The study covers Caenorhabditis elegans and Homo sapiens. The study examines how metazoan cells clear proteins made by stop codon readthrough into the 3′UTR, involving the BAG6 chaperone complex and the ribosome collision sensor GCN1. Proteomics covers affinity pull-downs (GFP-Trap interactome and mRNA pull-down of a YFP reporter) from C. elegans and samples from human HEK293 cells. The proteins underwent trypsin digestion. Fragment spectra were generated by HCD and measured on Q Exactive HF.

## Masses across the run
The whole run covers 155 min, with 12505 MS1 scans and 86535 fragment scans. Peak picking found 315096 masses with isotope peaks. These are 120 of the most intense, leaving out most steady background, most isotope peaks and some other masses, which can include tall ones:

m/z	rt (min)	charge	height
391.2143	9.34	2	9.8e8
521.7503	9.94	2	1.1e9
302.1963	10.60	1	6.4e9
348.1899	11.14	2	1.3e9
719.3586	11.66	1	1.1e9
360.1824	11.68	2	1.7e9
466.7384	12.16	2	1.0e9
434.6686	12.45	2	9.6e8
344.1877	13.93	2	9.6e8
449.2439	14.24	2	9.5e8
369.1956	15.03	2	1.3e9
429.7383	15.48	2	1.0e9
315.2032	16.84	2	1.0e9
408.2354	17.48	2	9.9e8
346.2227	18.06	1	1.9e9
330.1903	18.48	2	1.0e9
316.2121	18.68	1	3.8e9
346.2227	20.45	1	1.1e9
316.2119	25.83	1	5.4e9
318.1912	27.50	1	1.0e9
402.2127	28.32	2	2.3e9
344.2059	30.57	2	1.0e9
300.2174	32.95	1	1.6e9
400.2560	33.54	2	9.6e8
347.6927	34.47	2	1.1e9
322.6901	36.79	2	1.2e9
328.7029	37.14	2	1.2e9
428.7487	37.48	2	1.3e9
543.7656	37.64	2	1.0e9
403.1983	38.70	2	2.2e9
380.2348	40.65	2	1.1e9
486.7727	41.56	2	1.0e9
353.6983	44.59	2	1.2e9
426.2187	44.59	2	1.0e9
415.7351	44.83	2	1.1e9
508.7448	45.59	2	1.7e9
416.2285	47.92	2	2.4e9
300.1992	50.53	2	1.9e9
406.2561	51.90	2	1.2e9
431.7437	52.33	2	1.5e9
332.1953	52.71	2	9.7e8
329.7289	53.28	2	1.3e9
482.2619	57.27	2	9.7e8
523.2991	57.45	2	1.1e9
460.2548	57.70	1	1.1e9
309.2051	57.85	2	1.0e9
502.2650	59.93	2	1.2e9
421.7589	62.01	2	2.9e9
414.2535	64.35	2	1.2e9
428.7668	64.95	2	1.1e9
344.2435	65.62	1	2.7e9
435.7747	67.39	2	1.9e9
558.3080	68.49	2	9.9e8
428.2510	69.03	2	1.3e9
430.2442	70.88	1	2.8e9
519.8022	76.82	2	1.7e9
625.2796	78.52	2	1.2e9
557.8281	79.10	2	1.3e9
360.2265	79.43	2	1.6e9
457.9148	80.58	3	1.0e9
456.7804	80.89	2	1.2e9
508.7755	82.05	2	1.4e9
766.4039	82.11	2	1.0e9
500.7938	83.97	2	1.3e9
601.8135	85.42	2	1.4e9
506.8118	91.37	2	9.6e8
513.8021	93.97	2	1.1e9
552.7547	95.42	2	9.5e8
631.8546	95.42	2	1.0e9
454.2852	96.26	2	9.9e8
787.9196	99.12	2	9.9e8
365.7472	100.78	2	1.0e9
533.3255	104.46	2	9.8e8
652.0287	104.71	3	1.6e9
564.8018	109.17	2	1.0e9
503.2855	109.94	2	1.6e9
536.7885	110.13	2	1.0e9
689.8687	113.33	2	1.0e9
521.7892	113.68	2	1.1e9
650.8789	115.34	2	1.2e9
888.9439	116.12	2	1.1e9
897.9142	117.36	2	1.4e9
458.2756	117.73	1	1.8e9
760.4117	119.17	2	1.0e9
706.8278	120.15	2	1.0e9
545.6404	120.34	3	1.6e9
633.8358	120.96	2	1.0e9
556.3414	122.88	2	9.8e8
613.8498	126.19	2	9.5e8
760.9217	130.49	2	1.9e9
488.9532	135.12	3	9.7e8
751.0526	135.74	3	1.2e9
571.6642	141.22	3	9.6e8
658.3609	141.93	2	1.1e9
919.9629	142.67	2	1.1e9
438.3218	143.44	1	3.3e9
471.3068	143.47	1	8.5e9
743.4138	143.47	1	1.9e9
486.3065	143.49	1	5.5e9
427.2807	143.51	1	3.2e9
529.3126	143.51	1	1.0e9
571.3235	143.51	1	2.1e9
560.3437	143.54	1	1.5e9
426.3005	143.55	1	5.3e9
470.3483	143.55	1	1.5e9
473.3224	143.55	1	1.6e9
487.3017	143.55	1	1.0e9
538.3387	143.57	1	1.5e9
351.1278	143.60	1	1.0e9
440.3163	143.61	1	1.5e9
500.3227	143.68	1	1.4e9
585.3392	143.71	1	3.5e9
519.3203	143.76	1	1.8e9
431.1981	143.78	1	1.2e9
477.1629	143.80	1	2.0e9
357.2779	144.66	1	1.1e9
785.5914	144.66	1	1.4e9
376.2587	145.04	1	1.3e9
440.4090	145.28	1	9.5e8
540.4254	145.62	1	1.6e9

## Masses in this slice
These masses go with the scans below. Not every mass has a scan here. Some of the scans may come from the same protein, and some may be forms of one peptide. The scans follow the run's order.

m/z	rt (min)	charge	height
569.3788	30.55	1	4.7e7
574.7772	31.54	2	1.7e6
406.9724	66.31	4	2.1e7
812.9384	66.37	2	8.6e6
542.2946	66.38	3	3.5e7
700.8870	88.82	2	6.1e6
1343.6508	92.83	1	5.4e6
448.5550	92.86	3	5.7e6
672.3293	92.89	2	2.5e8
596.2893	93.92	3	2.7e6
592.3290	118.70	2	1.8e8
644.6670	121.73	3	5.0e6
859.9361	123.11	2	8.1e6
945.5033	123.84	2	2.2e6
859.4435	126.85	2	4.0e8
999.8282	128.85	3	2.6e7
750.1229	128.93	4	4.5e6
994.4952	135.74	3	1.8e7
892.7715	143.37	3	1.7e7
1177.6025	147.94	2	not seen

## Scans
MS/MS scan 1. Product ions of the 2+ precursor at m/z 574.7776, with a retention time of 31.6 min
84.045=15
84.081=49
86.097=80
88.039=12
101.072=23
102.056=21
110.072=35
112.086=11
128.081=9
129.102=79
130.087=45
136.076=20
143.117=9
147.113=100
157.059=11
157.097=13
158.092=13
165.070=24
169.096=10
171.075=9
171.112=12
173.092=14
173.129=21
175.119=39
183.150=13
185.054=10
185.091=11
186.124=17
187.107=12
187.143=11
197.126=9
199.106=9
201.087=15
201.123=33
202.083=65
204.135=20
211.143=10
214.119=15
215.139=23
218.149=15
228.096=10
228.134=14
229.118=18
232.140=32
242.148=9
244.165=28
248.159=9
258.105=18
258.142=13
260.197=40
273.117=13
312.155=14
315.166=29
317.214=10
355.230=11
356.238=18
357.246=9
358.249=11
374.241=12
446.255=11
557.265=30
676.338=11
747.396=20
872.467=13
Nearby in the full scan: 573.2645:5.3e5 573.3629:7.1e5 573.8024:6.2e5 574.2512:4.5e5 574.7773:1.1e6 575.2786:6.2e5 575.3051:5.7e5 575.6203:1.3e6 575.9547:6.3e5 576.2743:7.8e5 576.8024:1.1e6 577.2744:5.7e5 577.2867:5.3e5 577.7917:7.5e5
Peptide: SNAEASAEELK, 99%
From: Heat shock 70 kDa protein C (hsp-3, P27420)
Explained peaks:
84.045=15 = imm E-H2O
84.081=49 = imm K-NH3
86.097=80 = imm L/I
88.039=12 = ?
101.072=23 = ?
102.056=21 = imm E
110.072=35 = ?
112.086=11 = ?
128.081=9 = ?
129.102=79 = y1-H2O
130.087=45 = y1-NH3
136.076=20 = ?
143.117=9 = ?
147.113=100 = y1
157.059=11 = ?
157.097=13 = ?
158.092=13 = ?
165.070=24 = ?
169.096=10 = ?
171.075=9 = ?
171.112=12 = ?
173.092=14 = ?
173.129=21 = ?
175.119=39 = ?
183.150=13 = ?
185.054=10 = b2-NH3
185.091=11 = ?
186.124=17 = ?
187.107=12 = ?
187.143=11 = ?
197.126=9 = ?
199.106=9 = ?
201.087=15 = ?
201.123=33 = ?
202.083=65 = b2
204.135=20 = ?
211.143=10 = ?
214.119=15 = ?
215.139=23 = ?
218.149=15 = ?
228.096=10 = ?
228.134=14 = ?
229.118=18 = ?
232.140=32 = ?
242.148=9 = ?
244.165=28 = ?
248.159=9 = ?
258.105=18 = ?
258.142=13 = ?
260.197=40 = y2
273.117=13 = b3
312.155=14 = ?
315.166=29 = ?
317.214=10 = ?
355.230=11 = ?
356.238=18 = ?
357.246=9 = ?
358.249=11 = ?
374.241=12 = ?
446.255=11 = ?
557.265=30 = ?
676.338=11 = y6
747.396=20 = y7
872.467=13 = ?

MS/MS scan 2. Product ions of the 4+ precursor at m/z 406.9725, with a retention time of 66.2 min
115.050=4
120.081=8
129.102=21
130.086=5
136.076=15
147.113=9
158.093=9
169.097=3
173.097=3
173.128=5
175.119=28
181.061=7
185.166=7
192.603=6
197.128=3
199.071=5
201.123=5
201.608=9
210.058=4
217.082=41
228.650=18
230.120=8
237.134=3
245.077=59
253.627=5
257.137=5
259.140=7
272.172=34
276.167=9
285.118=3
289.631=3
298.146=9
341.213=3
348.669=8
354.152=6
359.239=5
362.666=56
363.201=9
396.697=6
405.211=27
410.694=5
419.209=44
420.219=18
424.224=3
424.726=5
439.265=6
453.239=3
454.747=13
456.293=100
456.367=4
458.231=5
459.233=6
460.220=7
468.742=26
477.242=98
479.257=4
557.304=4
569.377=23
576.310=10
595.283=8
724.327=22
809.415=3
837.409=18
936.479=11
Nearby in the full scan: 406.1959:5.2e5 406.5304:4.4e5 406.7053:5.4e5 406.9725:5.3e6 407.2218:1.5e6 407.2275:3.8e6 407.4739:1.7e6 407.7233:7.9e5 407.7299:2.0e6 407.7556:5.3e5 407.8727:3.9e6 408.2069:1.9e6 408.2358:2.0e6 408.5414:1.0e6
Peptide: KDDVHEIVLVGGSTR, 99%
From: Heat shock 70 kDa protein C (hsp-3, P27420)
Explained peaks:
115.050=4 = internal-GG
120.081=8 = ?
129.102=21 = ?
130.086=5 = ?
136.076=15 = ?
147.113=9 = ?
158.093=9 = y1-NH3
169.097=3 = ?
173.097=3 = y3-H2O++
173.128=5 = ?
175.119=28 = y1
181.061=7 = ?
185.166=7 = ?
192.603=6 = ?
197.128=3 = ?
199.071=5 = ?
201.123=5 = ?
201.608=9 = y4-H2O++
210.058=4 = ?
217.082=41 = ?
228.650=18 = ?
230.120=8 = y5-H2O++
237.134=3 = internal-VH
245.077=59 = ?
253.627=5 = ?
257.137=5 = ?
259.140=7 = y2-NH3
272.172=34 = ?
276.167=9 = y2
285.118=3 = ?
289.631=3 = b5-NH3++
298.146=9 = b5++
341.213=3 = ?
348.669=8 = ?
354.152=6 = b6-NH3++
359.239=5 = ?
362.666=56 = b6++
363.201=9 = y3
396.697=6 = ?
405.211=27 = ?
410.694=5 = b7-NH3++
419.209=44 = b7++
420.219=18 = y4
424.224=3 = ?
424.726=5 = ?
439.265=6 = ?
453.239=3 = ?
454.747=13 = ?
456.293=100 = ?
456.367=4 = ?
458.231=5 = ?
459.233=6 = y5-H2O
460.220=7 = y5-NH3
468.742=26 = b8++
477.242=98 = y5
479.257=4 = ?
557.304=4 = ?
569.377=23 = ?
576.310=10 = y6
595.283=8 = b5
724.327=22 = b6
809.415=3 = a7
837.409=18 = b7
936.479=11 = b8

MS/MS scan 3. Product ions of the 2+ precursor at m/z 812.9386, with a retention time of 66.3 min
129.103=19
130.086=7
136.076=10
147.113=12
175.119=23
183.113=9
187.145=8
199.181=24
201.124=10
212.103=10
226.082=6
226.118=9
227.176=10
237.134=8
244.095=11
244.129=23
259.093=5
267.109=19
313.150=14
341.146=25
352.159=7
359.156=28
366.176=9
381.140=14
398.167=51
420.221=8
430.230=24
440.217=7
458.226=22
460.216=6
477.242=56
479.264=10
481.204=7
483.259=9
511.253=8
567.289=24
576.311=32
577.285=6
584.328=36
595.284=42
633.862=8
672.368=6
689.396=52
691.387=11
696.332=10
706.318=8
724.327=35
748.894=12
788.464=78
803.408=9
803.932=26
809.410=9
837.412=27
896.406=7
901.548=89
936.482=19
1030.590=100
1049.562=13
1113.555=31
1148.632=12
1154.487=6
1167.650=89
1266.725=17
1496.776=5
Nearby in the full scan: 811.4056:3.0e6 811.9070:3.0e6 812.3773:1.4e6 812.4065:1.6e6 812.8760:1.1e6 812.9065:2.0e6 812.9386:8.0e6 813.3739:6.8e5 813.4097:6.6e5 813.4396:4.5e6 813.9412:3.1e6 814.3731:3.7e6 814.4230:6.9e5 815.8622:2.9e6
The same neutral mass as scan 2, in a different charge state and at about the same time. Recurring here: scan 2's b5, b6, b7, b8, y1, y4, y5 and y6.
Peptide: KDDVHEIVLVGGSTR, 99%
From: Heat shock 70 kDa protein C (hsp-3, P27420)
Explained peaks:
129.103=19 = ?
130.086=7 = ?
136.076=10 = ?
147.113=12 = ?
175.119=23 = y1
183.113=9 = ?
187.145=8 = ?
199.181=24 = ?
201.124=10 = ?
212.103=10 = ?
226.082=6 = ?
226.118=9 = b2-H2O
227.176=10 = ?
237.134=8 = internal-VH
244.095=11 = ?
244.129=23 = b2
259.093=5 = ?
267.109=19 = internal-HE
313.150=14 = ?
341.146=25 = b3-H2O
352.159=7 = ?
359.156=28 = b3
366.176=9 = internal-VHE
381.140=14 = ?
398.167=51 = ?
420.221=8 = y4
430.230=24 = a4
440.217=7 = b4-H2O
458.226=22 = b4
460.216=6 = y5-NH3
477.242=56 = y5
479.264=10 = internal-VHEI
481.204=7 = internal-DVHE
483.259=9 = ?
511.253=8 = ?
567.289=24 = a5
576.311=32 = y6
577.285=6 = ?
584.328=36 = y11++
595.284=42 = b5
633.862=8 = y12++
672.368=6 = y7-NH3
689.396=52 = y7
691.387=11 = ?
696.332=10 = a6
706.318=8 = b6-H2O
724.327=35 = b6
748.894=12 = y14++
788.464=78 = y8
803.408=9 = ?
803.932=26 = prec-H2O++
809.410=9 = ?
837.412=27 = b7
896.406=7 = ?
901.548=89 = y9
936.482=19 = b8
1030.590=100 = y10
1049.562=13 = b9
1113.555=31 = ?
1148.632=12 = b10
1154.487=6 = ?
1167.650=89 = y11
1266.725=17 = y12
1496.776=5 = y14

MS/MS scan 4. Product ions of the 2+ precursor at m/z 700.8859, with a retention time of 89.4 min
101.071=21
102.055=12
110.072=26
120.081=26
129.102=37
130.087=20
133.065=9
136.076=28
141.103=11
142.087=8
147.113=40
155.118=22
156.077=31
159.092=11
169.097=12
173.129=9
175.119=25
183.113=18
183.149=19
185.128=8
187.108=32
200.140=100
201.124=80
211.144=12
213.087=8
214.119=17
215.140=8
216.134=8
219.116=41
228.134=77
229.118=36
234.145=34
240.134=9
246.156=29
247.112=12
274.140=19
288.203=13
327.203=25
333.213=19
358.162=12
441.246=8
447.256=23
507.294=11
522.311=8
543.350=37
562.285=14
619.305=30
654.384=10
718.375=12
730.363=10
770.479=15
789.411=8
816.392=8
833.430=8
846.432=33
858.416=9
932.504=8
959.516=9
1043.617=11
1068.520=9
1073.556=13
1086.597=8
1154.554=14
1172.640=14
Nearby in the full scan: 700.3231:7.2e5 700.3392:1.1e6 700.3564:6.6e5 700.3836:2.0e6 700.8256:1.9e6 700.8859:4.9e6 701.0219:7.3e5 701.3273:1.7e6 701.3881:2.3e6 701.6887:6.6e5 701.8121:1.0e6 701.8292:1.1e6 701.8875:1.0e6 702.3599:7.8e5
Peptide: DLESK[+58.0055]VQPIVSK, 70%
From: Heat shock 70 kDa protein C (hsp-3, P27420), if the peptide is right
Explained peaks:
101.071=21 = imm Q
102.055=12 = imm E
110.072=26 = ?
120.081=26 = ?
129.102=37 = y1-H2O
130.087=20 = y1-NH3
133.065=9 = ?
136.076=28 = ?
141.103=11 = ?
142.087=8 = ?
147.113=40 = y1
155.118=22 = ?
156.077=31 = ?
159.092=11 = ?
169.097=12 = ?
173.129=9 = ?
175.119=25 = ?
183.113=18 = ?
183.149=19 = ?
185.128=8 = ?
187.108=32 = ?
200.140=100 = ?
201.124=80 = a2
211.144=12 = ?
213.087=8 = ?
214.119=17 = ?
215.140=8 = ?
216.134=8 = y2-H2O
219.116=41 = ?
228.134=77 = ?
229.118=36 = b2
234.145=34 = y2
240.134=9 = ?
246.156=29 = ?
247.112=12 = ?
274.140=19 = ?
288.203=13 = ?
327.203=25 = y6-H2O++
333.213=19 = y3
358.162=12 = b3
441.246=8 = ?
447.256=23 = ?
507.294=11 = ?
522.311=8 = y9++
543.350=37 = y5
562.285=14 = ?
619.305=30 = ?
654.384=10 = y6-NH3
718.375=12 = ?
730.363=10 = b6
770.479=15 = y7
789.411=8 = ?
816.392=8 = ?
833.430=8 = ?
846.432=33 = ?
858.416=9 = b7
932.504=8 = ?
959.516=9 = ?
1043.617=11 = y9
1068.520=9 = ?
1073.556=13 = ?
1086.597=8 = ?
1154.554=14 = ?
1172.640=14 = y10

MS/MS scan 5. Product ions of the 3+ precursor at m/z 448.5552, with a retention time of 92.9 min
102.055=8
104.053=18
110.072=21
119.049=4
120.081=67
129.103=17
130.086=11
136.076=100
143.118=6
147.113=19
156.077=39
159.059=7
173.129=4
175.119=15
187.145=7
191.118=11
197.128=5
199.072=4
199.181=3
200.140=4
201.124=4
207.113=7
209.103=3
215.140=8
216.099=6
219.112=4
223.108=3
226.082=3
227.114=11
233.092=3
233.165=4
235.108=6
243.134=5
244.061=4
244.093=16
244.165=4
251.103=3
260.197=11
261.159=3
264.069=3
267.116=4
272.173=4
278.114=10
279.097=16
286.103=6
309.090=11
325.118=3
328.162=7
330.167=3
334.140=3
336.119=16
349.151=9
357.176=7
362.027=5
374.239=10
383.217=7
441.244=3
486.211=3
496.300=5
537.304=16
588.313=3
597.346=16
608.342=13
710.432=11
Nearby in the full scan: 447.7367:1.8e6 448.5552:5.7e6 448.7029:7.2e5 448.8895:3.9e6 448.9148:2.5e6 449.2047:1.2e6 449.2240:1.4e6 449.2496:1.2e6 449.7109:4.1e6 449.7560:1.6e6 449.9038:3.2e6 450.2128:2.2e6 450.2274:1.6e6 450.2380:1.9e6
Peptide: NELESYAYNLK, 99%
From: Heat shock 70 kDa protein C (hsp-3, P27420)
Explained peaks:
102.055=8 = imm E
104.053=18 = ?
110.072=21 = ?
119.049=4 = ?
120.081=67 = ?
129.103=17 = y1-H2O
130.086=11 = y1-NH3
136.076=100 = imm Y
143.118=6 = ?
147.113=19 = y1
156.077=39 = ?
159.059=7 = ?
173.129=4 = ?
175.119=15 = ?
187.145=7 = ?
191.118=11 = ?
197.128=5 = ?
199.072=4 = ?
199.181=3 = ?
200.140=4 = ?
201.124=4 = ?
207.113=7 = ?
209.103=3 = ?
215.140=8 = ?
216.099=6 = a2
219.112=4 = ?
223.108=3 = ?
226.082=3 = b2-H2O
227.114=11 = ?
233.092=3 = ?
233.165=4 = ?
235.108=6 = ?
243.134=5 = ?
244.061=4 = ?
244.093=16 = b2
244.165=4 = ?
251.103=3 = ?
260.197=11 = y2
261.159=3 = ?
264.069=3 = ?
267.116=4 = ?
272.173=4 = ?
278.114=10 = ?
279.097=16 = ?
286.103=6 = ?
309.090=11 = ?
325.118=3 = ?
328.162=7 = ?
330.167=3 = internal-LES
334.140=3 = ?
336.119=16 = ?
349.151=9 = internal-AYN
357.176=7 = b3
362.027=5 = ?
374.239=10 = y3
383.217=7 = ?
441.244=3 = ?
486.211=3 = ?
496.300=5 = ?
537.304=16 = y4
588.313=3 = ?
597.346=16 = ?
608.342=13 = y5
710.432=11 = ?

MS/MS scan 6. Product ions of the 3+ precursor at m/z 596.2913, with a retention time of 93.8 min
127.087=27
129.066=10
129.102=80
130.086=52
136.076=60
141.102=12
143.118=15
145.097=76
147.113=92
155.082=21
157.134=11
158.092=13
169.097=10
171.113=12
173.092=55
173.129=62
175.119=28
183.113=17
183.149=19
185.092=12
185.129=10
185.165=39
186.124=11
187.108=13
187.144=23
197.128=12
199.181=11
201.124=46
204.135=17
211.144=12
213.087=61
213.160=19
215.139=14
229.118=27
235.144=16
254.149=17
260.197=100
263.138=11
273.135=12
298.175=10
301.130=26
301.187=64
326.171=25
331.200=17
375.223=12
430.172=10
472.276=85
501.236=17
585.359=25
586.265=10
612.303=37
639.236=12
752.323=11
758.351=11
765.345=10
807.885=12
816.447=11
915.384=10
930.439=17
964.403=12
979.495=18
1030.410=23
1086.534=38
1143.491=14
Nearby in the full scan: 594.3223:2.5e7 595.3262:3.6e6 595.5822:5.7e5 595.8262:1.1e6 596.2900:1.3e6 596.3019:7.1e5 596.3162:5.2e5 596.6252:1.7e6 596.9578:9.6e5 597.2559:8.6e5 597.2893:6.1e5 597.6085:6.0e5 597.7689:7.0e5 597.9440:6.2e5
Peptide: ATVEYHGVDDDLPDIK, 99%
From: Probable [pyruvate dehydrogenase (acetyl-transferring)] kinase, mitochondrial (pdhk-2, Q02332)
Explained peaks:
127.087=27 = ?
129.066=10 = ?
129.102=80 = y1-H2O
130.086=52 = y1-NH3
136.076=60 = imm Y
141.102=12 = ?
143.118=15 = ?
145.097=76 = a2
147.113=92 = y1
155.082=21 = b2-H2O
157.134=11 = ?
158.092=13 = ?
169.097=10 = ?
171.113=12 = ?
173.092=55 = b2
173.129=62 = internal-TV-CO
175.119=28 = ?
183.113=17 = internal-TV-H2O
183.149=19 = internal-LP-CO
185.092=12 = internal-PD-CO
185.129=10 = ?
185.165=39 = ?
186.124=11 = ?
187.108=13 = ?
187.144=23 = ?
197.128=12 = ?
199.181=11 = ?
201.124=46 = internal-TV
204.135=17 = ?
211.144=12 = internal-LP
213.087=61 = internal-PD
213.160=19 = ?
215.139=14 = ?
229.118=27 = internal-VE
235.144=16 = ?
254.149=17 = b3-H2O
260.197=100 = y2
263.138=11 = ?
273.135=12 = internal-YH-CO
298.175=10 = ?
301.130=26 = internal-YH
301.187=64 = ?
326.171=25 = internal-DLP
331.200=17 = ?
375.223=12 = y3
430.172=10 = internal-EYH
472.276=85 = y4
501.236=17 = ?
585.359=25 = y5
586.265=10 = ?
612.303=37 = y11++
639.236=12 = ?
752.323=11 = ?
758.351=11 = b7
765.345=10 = ?
807.885=12 = y14++
816.447=11 = ?
915.384=10 = ?
930.439=17 = y8
964.403=12 = ?
979.495=18 = ?
1030.410=23 = ?
1086.534=38 = y10
1143.491=14 = ?

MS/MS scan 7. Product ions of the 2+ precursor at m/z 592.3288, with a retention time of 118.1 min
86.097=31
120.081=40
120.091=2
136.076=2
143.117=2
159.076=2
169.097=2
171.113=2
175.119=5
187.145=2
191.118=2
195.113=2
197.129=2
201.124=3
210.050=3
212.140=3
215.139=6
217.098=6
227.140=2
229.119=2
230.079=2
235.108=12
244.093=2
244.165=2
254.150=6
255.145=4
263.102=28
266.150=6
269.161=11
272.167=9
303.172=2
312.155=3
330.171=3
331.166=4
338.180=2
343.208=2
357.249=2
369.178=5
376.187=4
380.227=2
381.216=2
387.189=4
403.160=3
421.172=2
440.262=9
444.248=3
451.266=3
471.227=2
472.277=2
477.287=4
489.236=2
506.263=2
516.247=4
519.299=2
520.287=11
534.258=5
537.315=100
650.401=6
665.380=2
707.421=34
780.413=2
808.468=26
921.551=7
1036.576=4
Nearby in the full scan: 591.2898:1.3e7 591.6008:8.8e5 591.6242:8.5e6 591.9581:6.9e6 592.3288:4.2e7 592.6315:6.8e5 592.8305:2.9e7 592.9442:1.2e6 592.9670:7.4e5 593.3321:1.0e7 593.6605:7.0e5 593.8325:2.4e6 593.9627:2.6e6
Peptide: FDLTGLPPAPR, 60% or FDLTGIPPAPR, 35%
From: Heat shock 70 kDa protein C (hsp-3, P27420) (or a close relative)
Explained peaks, taking the likeliest candidate:
86.097=31 = imm L/I
120.081=40 = imm F
120.091=2 = ?
136.076=2 = ?
143.117=2 = internal-GL-CO
159.076=2 = internal-TG
169.097=2 = internal-PA
171.113=2 = internal-GL
175.119=5 = y1
187.145=2 = internal-LT-CO
191.118=2 = ?
195.113=2 = internal-PP
197.129=2 = internal-LT-H2O
201.124=3 = internal-DL-CO
210.050=3 = ?
212.140=3 = ?
215.139=6 = internal-LT
217.098=6 = ?
227.140=2 = ?
229.119=2 = internal-DL
230.079=2 = ?
235.108=12 = a2
244.093=2 = ?
244.165=2 = ?
254.150=6 = ?
255.145=4 = y2-NH3
263.102=28 = b2
266.150=6 = internal-PPA
269.161=11 = y5++
272.167=9 = ?
303.172=2 = ?
312.155=3 = ?
330.171=3 = ?
331.166=4 = ?
338.180=2 = ?
343.208=2 = y3
357.249=2 = ?
369.178=5 = ?
376.187=4 = b3
380.227=2 = ?
381.216=2 = ?
387.189=4 = internal-DLTG
403.160=3 = ?
421.172=2 = ?
440.262=9 = y4
444.248=3 = ?
451.266=3 = ?
471.227=2 = ?
472.277=2 = ?
477.287=4 = ?
489.236=2 = ?
506.263=2 = a5
516.247=4 = b5-H2O
519.299=2 = ?
520.287=11 = y5-NH3
534.258=5 = b5
537.315=100 = y5
650.401=6 = y6
665.380=2 = ?
707.421=34 = y7
780.413=2 = ?
808.468=26 = y8
921.551=7 = y9
1036.576=4 = y10

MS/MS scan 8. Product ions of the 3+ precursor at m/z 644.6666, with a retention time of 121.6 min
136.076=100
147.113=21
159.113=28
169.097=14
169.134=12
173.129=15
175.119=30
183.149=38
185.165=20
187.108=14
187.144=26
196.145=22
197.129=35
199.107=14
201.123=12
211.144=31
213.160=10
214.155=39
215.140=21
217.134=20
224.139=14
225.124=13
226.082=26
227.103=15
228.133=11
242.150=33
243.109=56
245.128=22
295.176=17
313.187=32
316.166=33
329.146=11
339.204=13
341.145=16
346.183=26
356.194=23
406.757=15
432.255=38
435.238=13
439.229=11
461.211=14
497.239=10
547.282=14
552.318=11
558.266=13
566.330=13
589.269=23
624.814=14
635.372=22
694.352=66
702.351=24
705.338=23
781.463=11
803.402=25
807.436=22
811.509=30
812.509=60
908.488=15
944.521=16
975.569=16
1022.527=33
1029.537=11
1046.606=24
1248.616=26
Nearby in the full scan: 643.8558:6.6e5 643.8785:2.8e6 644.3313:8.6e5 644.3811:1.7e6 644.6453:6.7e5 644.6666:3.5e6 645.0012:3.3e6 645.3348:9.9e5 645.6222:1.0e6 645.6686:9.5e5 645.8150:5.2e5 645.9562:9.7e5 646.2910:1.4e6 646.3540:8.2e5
Peptide: NQLTINPENTIFDAK[+58.0055]R, 75%
From: Heat shock 70 kDa protein C (hsp-3, P27420) (or a close relative), if the peptide is right
Explained peaks:
136.076=100 = ?
147.113=21 = ?
159.113=28 = ?
169.097=14 = ?
169.134=12 = ?
173.129=15 = ?
175.119=30 = y1
183.149=38 = ?
185.165=20 = ?
187.108=14 = ?
187.144=26 = ?
196.145=22 = ?
197.129=35 = ?
199.107=14 = ?
201.123=12 = ?
211.144=31 = ?
213.160=10 = ?
214.155=39 = ?
215.140=21 = ?
217.134=20 = ?
224.139=14 = ?
225.124=13 = ?
226.082=26 = b2-NH3
227.103=15 = ?
228.133=11 = ?
242.150=33 = ?
243.109=56 = b2
245.128=22 = ?
295.176=17 = ?
313.187=32 = ?
316.166=33 = ?
329.146=11 = ?
339.204=13 = ?
341.145=16 = internal-NPE
346.183=26 = ?
356.194=23 = b3
406.757=15 = ?
432.255=38 = y3
435.238=13 = ?
439.229=11 = b4-H2O
461.211=14 = ?
497.239=10 = ?
547.282=14 = y4
552.318=11 = b5-H2O
558.266=13 = ?
566.330=13 = ?
589.269=23 = ?
624.814=14 = y10++
635.372=22 = ?
694.352=66 = y5
702.351=24 = internal-PENTIF
705.338=23 = ?
781.463=11 = ?
803.402=25 = ?
807.436=22 = y6
811.509=30 = ?
812.509=60 = ?
908.488=15 = y7
944.521=16 = ?
975.569=16 = ?
1022.527=33 = y8
1029.537=11 = ?
1046.606=24 = ?
1248.616=26 = y10

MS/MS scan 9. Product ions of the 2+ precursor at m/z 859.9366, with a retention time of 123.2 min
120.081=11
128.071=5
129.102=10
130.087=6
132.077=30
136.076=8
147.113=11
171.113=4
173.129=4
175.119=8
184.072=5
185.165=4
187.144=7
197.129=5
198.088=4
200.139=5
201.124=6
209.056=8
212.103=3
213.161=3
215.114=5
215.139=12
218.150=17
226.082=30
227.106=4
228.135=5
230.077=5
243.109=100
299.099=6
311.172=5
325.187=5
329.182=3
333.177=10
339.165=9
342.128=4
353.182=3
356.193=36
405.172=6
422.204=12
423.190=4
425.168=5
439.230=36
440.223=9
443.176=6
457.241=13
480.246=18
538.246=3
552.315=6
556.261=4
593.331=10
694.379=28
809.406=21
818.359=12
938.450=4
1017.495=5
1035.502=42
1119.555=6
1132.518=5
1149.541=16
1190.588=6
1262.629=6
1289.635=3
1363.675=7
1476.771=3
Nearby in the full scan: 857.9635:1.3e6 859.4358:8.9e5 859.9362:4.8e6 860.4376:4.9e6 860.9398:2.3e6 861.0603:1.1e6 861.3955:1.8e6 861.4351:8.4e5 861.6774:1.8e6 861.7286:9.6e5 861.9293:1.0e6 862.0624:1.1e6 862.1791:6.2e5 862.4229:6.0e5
Peptide: NQLTINPEN[+0.9840]TIFDAK, 99%
From: Heat shock 70 kDa protein C (hsp-3, P27420) (or a close relative)
Explained peaks:
120.081=11 = imm F
128.071=5 = ?
129.102=10 = y1-H2O
130.087=6 = y1-NH3
132.077=30 = ?
136.076=8 = ?
147.113=11 = y1
171.113=4 = ?
173.129=4 = ?
175.119=8 = ?
184.072=5 = ?
185.165=4 = ?
187.144=7 = internal-LT-CO
197.129=5 = internal-LT-H2O
198.088=4 = ?
200.139=5 = y2-H2O
201.124=6 = y2-NH3
209.056=8 = ?
212.103=3 = internal-NP
213.161=3 = ?
215.114=5 = a2
215.139=12 = internal-LT
218.150=17 = y2
226.082=30 = b2-NH3
227.106=4 = ?
228.135=5 = internal-IN
230.077=5 = ?
243.109=100 = b2
299.099=6 = ?
311.172=5 = internal-TIN-H2O
325.187=5 = internal-INP
329.182=3 = internal-TIN
333.177=10 = y3
339.165=9 = b3-NH3
342.128=4 = internal-PEN[+0.9840]
353.182=3 = ?
356.193=36 = b3
405.172=6 = ?
422.204=12 = ?
423.190=4 = ?
425.168=5 = ?
439.230=36 = b4-H2O
440.223=9 = ?
443.176=6 = internal-PEN[+0.9840]T
457.241=13 = b4
480.246=18 = y4
538.246=3 = ?
552.315=6 = b5-H2O
556.261=4 = internal-PEN[+0.9840]TI
593.331=10 = y5
694.379=28 = y6
809.406=21 = y7
818.359=12 = ?
938.450=4 = y8
1017.495=5 = y9-H2O
1035.502=42 = y9
1119.555=6 = ?
1132.518=5 = y10-NH3
1149.541=16 = y10
1190.588=6 = ?
1262.629=6 = y11
1289.635=3 = ?
1363.675=7 = y12
1476.771=3 = y13

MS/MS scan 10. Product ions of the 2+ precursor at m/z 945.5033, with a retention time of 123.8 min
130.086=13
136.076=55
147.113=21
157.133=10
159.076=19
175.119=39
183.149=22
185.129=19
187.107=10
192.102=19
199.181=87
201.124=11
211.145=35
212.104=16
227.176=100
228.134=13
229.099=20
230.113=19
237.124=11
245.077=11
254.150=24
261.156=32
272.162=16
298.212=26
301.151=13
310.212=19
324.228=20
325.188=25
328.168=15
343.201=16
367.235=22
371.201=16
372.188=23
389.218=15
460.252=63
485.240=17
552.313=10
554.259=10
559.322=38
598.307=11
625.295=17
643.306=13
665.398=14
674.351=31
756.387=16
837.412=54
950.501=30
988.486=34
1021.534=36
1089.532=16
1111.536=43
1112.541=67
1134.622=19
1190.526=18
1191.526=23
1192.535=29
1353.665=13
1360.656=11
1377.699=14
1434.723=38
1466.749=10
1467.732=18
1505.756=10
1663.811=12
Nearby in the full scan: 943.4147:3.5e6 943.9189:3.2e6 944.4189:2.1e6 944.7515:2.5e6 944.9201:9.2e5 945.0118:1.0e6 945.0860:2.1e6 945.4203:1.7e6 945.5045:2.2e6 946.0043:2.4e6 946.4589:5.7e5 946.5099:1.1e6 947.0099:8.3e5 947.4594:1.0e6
Peptide: ILASAGGGELAIYDVAQNK, 99%
From: DAF-15 (daf-15, Q68TI8)
Explained peaks:
130.086=13 = y1-NH3
136.076=55 = imm Y
147.113=21 = y1
157.133=10 = internal-LA-CO
159.076=19 = internal-AS
175.119=39 = ?
183.149=22 = ?
185.129=19 = internal-LA
187.107=10 = ?
192.102=19 = ?
199.181=87 = a2
201.124=11 = ?
211.145=35 = ?
212.104=16 = internal-ASA-H2O
227.176=100 = b2
228.134=13 = ?
229.099=20 = ?
230.113=19 = internal-ASA
237.124=11 = ?
245.077=11 = ?
254.150=24 = internal-LAS-H2O
261.156=32 = y2
272.162=16 = internal-LAS
298.212=26 = b3
301.151=13 = ?
310.212=19 = ?
324.228=20 = ?
325.188=25 = ?
328.168=15 = ?
343.201=16 = ?
367.235=22 = b4-H2O
371.201=16 = y3-H2O
372.188=23 = y3-NH3
389.218=15 = y3
460.252=63 = y4
485.240=17 = ?
552.313=10 = b7-H2O
554.259=10 = ?
559.322=38 = y5
598.307=11 = ?
625.295=17 = ?
643.306=13 = ?
665.398=14 = ?
674.351=31 = y6
756.387=16 = b9
837.412=54 = y7
950.501=30 = y8
988.486=34 = ?
1021.534=36 = y9
1089.532=16 = ?
1111.536=43 = ?
1112.541=67 = ?
1134.622=19 = y10
1190.526=18 = ?
1191.526=23 = ?
1192.535=29 = ?
1353.665=13 = ?
1360.656=11 = y13-NH3
1377.699=14 = y13
1434.723=38 = y14
1466.749=10 = ?
1467.732=18 = ?
1505.756=10 = y15
1663.811=12 = y17

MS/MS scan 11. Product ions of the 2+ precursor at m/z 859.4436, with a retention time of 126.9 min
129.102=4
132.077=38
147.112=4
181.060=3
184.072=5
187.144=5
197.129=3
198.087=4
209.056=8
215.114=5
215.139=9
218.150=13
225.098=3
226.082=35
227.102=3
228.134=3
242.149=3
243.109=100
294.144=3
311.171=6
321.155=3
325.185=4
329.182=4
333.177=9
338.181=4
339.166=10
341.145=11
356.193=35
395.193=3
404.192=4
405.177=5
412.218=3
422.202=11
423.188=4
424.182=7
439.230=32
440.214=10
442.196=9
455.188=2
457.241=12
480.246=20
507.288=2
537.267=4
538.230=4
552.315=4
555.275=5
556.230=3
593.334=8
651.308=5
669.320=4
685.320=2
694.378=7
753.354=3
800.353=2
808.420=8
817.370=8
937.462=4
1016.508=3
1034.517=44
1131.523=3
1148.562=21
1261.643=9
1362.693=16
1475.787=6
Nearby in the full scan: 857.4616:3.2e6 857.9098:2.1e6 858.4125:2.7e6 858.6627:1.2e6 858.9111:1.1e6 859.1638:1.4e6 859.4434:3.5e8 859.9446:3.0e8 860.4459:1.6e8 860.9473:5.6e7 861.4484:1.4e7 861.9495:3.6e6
Against scan 9, the neutral mass is about 0.99 Da lighter. Recurring here: that scan's b3, b4, y1, y2, y3, y4, y5 and y6. Moved by the same mass: scan 9's y7 to 808.420, y8 to 937.462, y9 to 1034.517, y10 to 1148.562, y11 to 1261.643.
Peptide: NQLTINPENTIFDAK, 99%
From: Heat shock 70 kDa protein C (hsp-3, P27420) (or a close relative)
Explained peaks:
129.102=4 = y1-H2O
132.077=38 = ?
147.112=4 = y1
181.060=3 = ?
184.072=5 = ?
187.144=5 = internal-LT-CO
197.129=3 = internal-LT-H2O
198.087=4 = ?
209.056=8 = ?
215.114=5 = a2
215.139=9 = internal-LT
218.150=13 = y2
225.098=3 = b2-H2O
226.082=35 = b2-NH3
227.102=3 = internal-PE
228.134=3 = internal-IN
242.149=3 = internal-QL
243.109=100 = b2
294.144=3 = ?
311.171=6 = internal-TIN-H2O
321.155=3 = ?
325.185=4 = internal-INP
329.182=4 = internal-TIN
333.177=9 = y3
338.181=4 = b3-H2O
339.166=10 = b3-NH3
341.145=11 = internal-NPE
356.193=35 = b3
395.193=3 = ?
404.192=4 = ?
405.177=5 = ?
412.218=3 = ?
422.202=11 = ?
423.188=4 = ?
424.182=7 = ?
439.230=32 = b4-H2O
440.214=10 = b4-NH3
442.196=9 = internal-PENT
455.188=2 = internal-NPEN
457.241=12 = b4
480.246=20 = y4
507.288=2 = ?
537.267=4 = ?
538.230=4 = ?
552.315=4 = b5-H2O
555.275=5 = internal-PENTI
556.230=3 = ?
593.334=8 = y5
651.308=5 = ?
669.320=4 = ?
685.320=2 = ?
694.378=7 = y6
753.354=3 = ?
800.353=2 = ?
808.420=8 = y7
817.370=8 = ?
937.462=4 = y8
1016.508=3 = y9-H2O
1034.517=44 = y9
1131.523=3 = y10-NH3
1148.562=21 = y10
1261.643=9 = y11
1362.693=16 = y12
1475.787=6 = y13

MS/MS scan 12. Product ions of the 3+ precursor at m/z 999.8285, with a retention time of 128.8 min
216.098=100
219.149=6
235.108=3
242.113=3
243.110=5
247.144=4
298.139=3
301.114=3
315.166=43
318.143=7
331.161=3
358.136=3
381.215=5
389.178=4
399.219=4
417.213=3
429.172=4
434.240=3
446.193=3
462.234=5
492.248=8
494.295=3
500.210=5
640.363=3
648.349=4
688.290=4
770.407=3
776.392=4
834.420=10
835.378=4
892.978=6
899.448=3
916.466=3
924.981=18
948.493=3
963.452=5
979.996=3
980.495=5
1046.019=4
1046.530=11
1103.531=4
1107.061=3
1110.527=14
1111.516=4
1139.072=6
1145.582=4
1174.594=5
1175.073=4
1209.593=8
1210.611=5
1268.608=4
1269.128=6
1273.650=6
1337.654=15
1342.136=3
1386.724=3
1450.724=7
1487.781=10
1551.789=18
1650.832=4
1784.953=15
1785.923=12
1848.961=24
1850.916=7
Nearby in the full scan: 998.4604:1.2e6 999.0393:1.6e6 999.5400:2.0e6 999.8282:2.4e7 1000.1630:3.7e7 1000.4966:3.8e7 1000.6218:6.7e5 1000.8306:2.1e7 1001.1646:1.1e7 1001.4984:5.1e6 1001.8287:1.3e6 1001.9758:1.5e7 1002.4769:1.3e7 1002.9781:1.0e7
Peptide: SQVFSTAADNQPTVTIQVFEGERPM[+15.9949]TK, 99%
From: Heat shock 70 kDa protein C (hsp-3, P27420)
Explained peaks:
216.098=100 = b2
219.149=6 = internal-VF-CO
235.108=3 = internal-FS
242.113=3 = ?
243.110=5 = internal-NQ
247.144=4 = internal-VF
298.139=3 = b3-NH3
301.114=3 = internal-ADN
315.166=43 = b3
318.143=7 = ?
331.161=3 = internal-STAA
358.136=3 = internal-DNQ
381.215=5 = ?
389.178=4 = ?
399.219=4 = ?
417.213=3 = ?
429.172=4 = internal-ADNQ
434.240=3 = a4
446.193=3 = ?
462.234=5 = b4
492.248=8 = y4
494.295=3 = ?
500.210=5 = ?
640.363=3 = internal-PTVTIQ
648.349=4 = y5
688.290=4 = ?
770.407=3 = ?
776.392=4 = y13++
834.420=10 = y7
835.378=4 = ?
892.978=6 = y16-CH4SO++
899.448=3 = ?
916.466=3 = y16-NH3++
924.981=18 = y16++
948.493=3 = ?
963.452=5 = y8
979.996=3 = y17-H2O++
980.495=5 = y17-NH3++
1046.019=4 = y18++
1046.530=11 = y9-CH4SO
1103.531=4 = y19++
1107.061=3 = y20-CH4SO++
1110.527=14 = y9
1111.516=4 = ?
1139.072=6 = y20++
1145.582=4 = ?
1174.594=5 = y21++
1175.073=4 = ?
1209.593=8 = y10
1210.611=5 = ?
1268.608=4 = y23++
1269.128=6 = ?
1273.650=6 = y11-CH4SO
1337.654=15 = y11
1342.136=3 = y24++
1386.724=3 = ?
1450.724=7 = y12
1487.781=10 = y13-CH4SO
1551.789=18 = y13
1650.832=4 = y14
1784.953=15 = y16-CH4SO
1785.923=12 = ?
1848.961=24 = y16
1850.916=7 = ?

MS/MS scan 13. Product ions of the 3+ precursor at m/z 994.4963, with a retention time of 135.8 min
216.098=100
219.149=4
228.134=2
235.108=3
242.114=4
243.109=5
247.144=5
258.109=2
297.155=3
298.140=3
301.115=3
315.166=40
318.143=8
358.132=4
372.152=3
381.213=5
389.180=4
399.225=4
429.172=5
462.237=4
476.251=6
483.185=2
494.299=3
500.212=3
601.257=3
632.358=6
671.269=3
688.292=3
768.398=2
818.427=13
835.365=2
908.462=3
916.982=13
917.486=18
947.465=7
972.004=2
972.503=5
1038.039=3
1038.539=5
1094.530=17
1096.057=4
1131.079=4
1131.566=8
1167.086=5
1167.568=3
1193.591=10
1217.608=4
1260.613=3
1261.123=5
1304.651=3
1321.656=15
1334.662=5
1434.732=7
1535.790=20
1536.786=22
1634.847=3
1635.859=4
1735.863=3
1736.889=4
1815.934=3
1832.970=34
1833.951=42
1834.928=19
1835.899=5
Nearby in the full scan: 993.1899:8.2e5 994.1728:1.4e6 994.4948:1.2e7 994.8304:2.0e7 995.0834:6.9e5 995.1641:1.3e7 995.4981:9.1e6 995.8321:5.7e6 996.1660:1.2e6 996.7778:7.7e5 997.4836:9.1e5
Against scan 12, this peptide measures about 16.00 Da lighter. Shared peaks include that scan's b2, b3 and b4. Shifted by that mass: scan 12's y4 to 476.251, y5 to 632.358, y7 to 818.427, y8 to 947.465, y9 to 1094.530.
Peptide: SQVFSTAADNQPTVTIQVFEGERPMTK, 99%
From: Heat shock 70 kDa protein C (hsp-3, P27420)
Explained peaks:
216.098=100 = b2
219.149=4 = internal-VF-CO
228.134=2 = internal-QV
235.108=3 = internal-FS
242.114=4 = ?
243.109=5 = internal-NQ
247.144=5 = internal-VF
258.109=2 = internal-AAD
297.155=3 = b3-H2O
298.140=3 = b3-NH3
301.115=3 = internal-ADN
315.166=40 = b3
318.143=8 = ?
358.132=4 = ?
372.152=3 = internal-AADN
381.213=5 = ?
389.180=4 = ?
399.225=4 = internal-PTVT
429.172=5 = internal-ADNQ
462.237=4 = b4
476.251=6 = y4
483.185=2 = ?
494.299=3 = ?
500.212=3 = ?
601.257=3 = ?
632.358=6 = y5
671.269=3 = ?
688.292=3 = ?
768.398=2 = y13++
818.427=13 = y7
835.365=2 = ?
908.462=3 = y16-NH3++
916.982=13 = y16++
917.486=18 = y16++ M+1
947.465=7 = y8
972.004=2 = y17-H2O++
972.503=5 = y17-NH3++
1038.039=3 = y18++
1038.539=5 = y18++ M+1
1094.530=17 = y9
1096.057=4 = ?
1131.079=4 = y20++
1131.566=8 = ?
1167.086=5 = ?
1167.568=3 = ?
1193.591=10 = y10
1217.608=4 = ?
1260.613=3 = y23++
1261.123=5 = y23++ M+1
1304.651=3 = y11-NH3
1321.656=15 = y11
1334.662=5 = ?
1434.732=7 = y12
1535.790=20 = y13
1536.786=22 = y13 M+1
1634.847=3 = y14
1635.859=4 = y14 M+1
1735.863=3 = ?
1736.889=4 = ?
1815.934=3 = y16-NH3
1832.970=34 = y16
1833.951=42 = ?
1834.928=19 = ?
1835.899=5 = ?

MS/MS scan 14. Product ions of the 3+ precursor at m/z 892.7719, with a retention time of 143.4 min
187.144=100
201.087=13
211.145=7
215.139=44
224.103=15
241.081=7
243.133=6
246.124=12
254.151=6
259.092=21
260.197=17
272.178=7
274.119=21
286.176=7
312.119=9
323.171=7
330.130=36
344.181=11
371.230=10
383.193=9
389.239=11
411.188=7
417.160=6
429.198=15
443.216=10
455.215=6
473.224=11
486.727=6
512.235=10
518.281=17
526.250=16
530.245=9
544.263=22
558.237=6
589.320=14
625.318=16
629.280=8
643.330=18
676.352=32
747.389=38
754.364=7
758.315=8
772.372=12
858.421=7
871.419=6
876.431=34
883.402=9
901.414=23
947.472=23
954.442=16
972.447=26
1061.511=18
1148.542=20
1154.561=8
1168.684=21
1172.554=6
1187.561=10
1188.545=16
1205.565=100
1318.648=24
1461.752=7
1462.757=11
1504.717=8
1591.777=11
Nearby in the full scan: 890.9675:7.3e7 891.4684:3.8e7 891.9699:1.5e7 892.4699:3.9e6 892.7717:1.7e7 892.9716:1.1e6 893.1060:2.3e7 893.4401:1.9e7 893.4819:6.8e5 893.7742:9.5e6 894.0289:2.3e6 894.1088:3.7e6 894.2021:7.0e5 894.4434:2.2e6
Relative to scan 1, this peptide measures about 1527.75 Da heavier. Shared peaks include that scan's y2, y6 and y7.
Peptide: TIEEAVEEAISWLGSNAEASAEELK, 99%
From: Heat shock 70 kDa protein C (hsp-3, P27420)
Explained peaks:
187.144=100 = a2
201.087=13 = internal-EA
211.145=7 = ?
215.139=44 = b2
224.103=15 = ?
241.081=7 = internal-EE-H2O
243.133=6 = internal-IE
246.124=12 = internal-SW-CO
254.151=6 = ?
259.092=21 = internal-EE
260.197=17 = y2
272.178=7 = ?
274.119=21 = internal-SW
286.176=7 = ?
312.119=9 = internal-EEA-H2O
323.171=7 = ?
330.130=36 = internal-EEA
344.181=11 = b3
371.230=10 = y3-H2O
383.193=9 = ?
389.239=11 = y3
411.188=7 = ?
417.160=6 = internal-SAEE
429.198=15 = internal-EEAV
443.216=10 = internal-IEEA
455.215=6 = b4-H2O
473.224=11 = b4
486.727=6 = ?
512.235=10 = ?
518.281=17 = y4
526.250=16 = b5-H2O
530.245=9 = ?
544.263=22 = b5
558.237=6 = ?
589.320=14 = y5
625.318=16 = b6-H2O
629.280=8 = ?
643.330=18 = b6
676.352=32 = y6
747.389=38 = y7
754.364=7 = b7-H2O
758.315=8 = ?
772.372=12 = b7
858.421=7 = y8-H2O
871.419=6 = ?
876.431=34 = y8
883.402=9 = b8-H2O
901.414=23 = b8
947.472=23 = y9
954.442=16 = b9-H2O
972.447=26 = b9
1061.511=18 = y10
1148.542=20 = y11
1154.561=8 = b11-H2O
1168.684=21 = ?
1172.554=6 = ?
1187.561=10 = y12-H2O
1188.545=16 = y12-NH3
1205.565=100 = y12
1318.648=24 = y13
1461.752=7 = ?
1462.757=11 = ?
1504.717=8 = y14
1591.777=11 = ?

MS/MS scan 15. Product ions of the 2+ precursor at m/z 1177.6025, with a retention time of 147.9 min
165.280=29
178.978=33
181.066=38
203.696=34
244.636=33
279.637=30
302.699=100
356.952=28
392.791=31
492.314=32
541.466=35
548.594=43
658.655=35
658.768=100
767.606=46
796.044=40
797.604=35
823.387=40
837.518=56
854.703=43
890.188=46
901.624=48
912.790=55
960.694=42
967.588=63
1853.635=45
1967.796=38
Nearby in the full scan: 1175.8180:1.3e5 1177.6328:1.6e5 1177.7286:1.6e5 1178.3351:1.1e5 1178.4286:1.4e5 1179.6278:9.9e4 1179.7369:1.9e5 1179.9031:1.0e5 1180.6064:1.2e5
Peptide: EAQAFLGVLFTKEPYLDEQR, 50%
From: DAP3-binding cell death enhancer 1 (DELE1, Q14154, Homo sapiens), if the peptide is right
Explained peaks:
165.280=29 = ?
178.978=33 = ?
181.066=38 = ?
203.696=34 = ?
244.636=33 = ?
279.637=30 = ?
302.699=100 = ?
356.952=28 = ?
392.791=31 = ?
492.314=32 = ?
541.466=35 = ?
548.594=43 = ?
658.655=35 = ?
658.768=100 = ?
767.606=46 = ?
796.044=40 = ?
797.604=35 = ?
823.387=40 = y6
837.518=56 = ?
854.703=43 = ?
890.188=46 = ?
901.624=48 = ?
912.790=55 = ?
960.694=42 = ?
967.588=63 = ?
1853.635=45 = ?
1967.796=38 = ?

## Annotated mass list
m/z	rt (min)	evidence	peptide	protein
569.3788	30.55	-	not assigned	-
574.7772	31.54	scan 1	SNAEASAEELK	hsp-3
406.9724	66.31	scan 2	KDDVHEIVLVGGSTR	hsp-3
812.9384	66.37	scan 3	KDDVHEIVLVGGSTR	hsp-3
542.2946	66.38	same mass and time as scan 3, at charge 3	KDDVHEIVLVGGSTR	hsp-3
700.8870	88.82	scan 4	DLESK[+58.0055]VQPIVSK (uncertain)	hsp-3, if the peptide is right
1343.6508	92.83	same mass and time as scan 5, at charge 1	NELESYAYNLK	hsp-3
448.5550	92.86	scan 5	NELESYAYNLK	hsp-3
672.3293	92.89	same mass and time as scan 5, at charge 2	NELESYAYNLK	hsp-3
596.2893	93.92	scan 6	ATVEYHGVDDDLPDIK	pdhk-2
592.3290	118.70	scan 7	FDLTGLPPAPR (I or L uncertain)	hsp-3 (or a close relative)
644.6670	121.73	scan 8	NQLTINPENTIFDAK[+58.0055]R (uncertain)	hsp-3 (or a close relative), if the peptide is right
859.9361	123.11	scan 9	NQLTINPEN[+0.9840]TIFDAK	hsp-3 (or a close relative)
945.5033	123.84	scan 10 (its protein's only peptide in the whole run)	ILASAGGGELAIYDVAQNK	daf-15 (rests on one peptide)
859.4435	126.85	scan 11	NQLTINPENTIFDAK	hsp-3 (or a close relative)
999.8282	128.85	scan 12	SQVFSTAADNQPTVTIQVFEGERPM[+15.9949]TK	hsp-3
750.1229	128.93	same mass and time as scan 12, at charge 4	SQVFSTAADNQPTVTIQVFEGERPM[+15.9949]TK	hsp-3
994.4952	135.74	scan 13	SQVFSTAADNQPTVTIQVFEGERPMTK	hsp-3
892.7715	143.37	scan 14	TIEEAVEEAISWLGSNAEASAEELK	hsp-3
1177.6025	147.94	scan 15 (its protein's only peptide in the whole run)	EAQAFLGVLFTKEPYLDEQR (only a guess)	DELE1, if the peptide is right (rests on one peptide)

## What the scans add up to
- Scans 1, 2, 3, 5, 7, 9, 11, 12, 13 and 14: 7 peptides of Heat shock 70 kDa protein C (hsp-3, P27420). These scans cover residues 88-102, 358-372, 453-479, 487-497, 568-578 and 598-622 of its 661 residues. 2 of the peptides could also come from a close relative. Scans 4 and 8 may belong here too.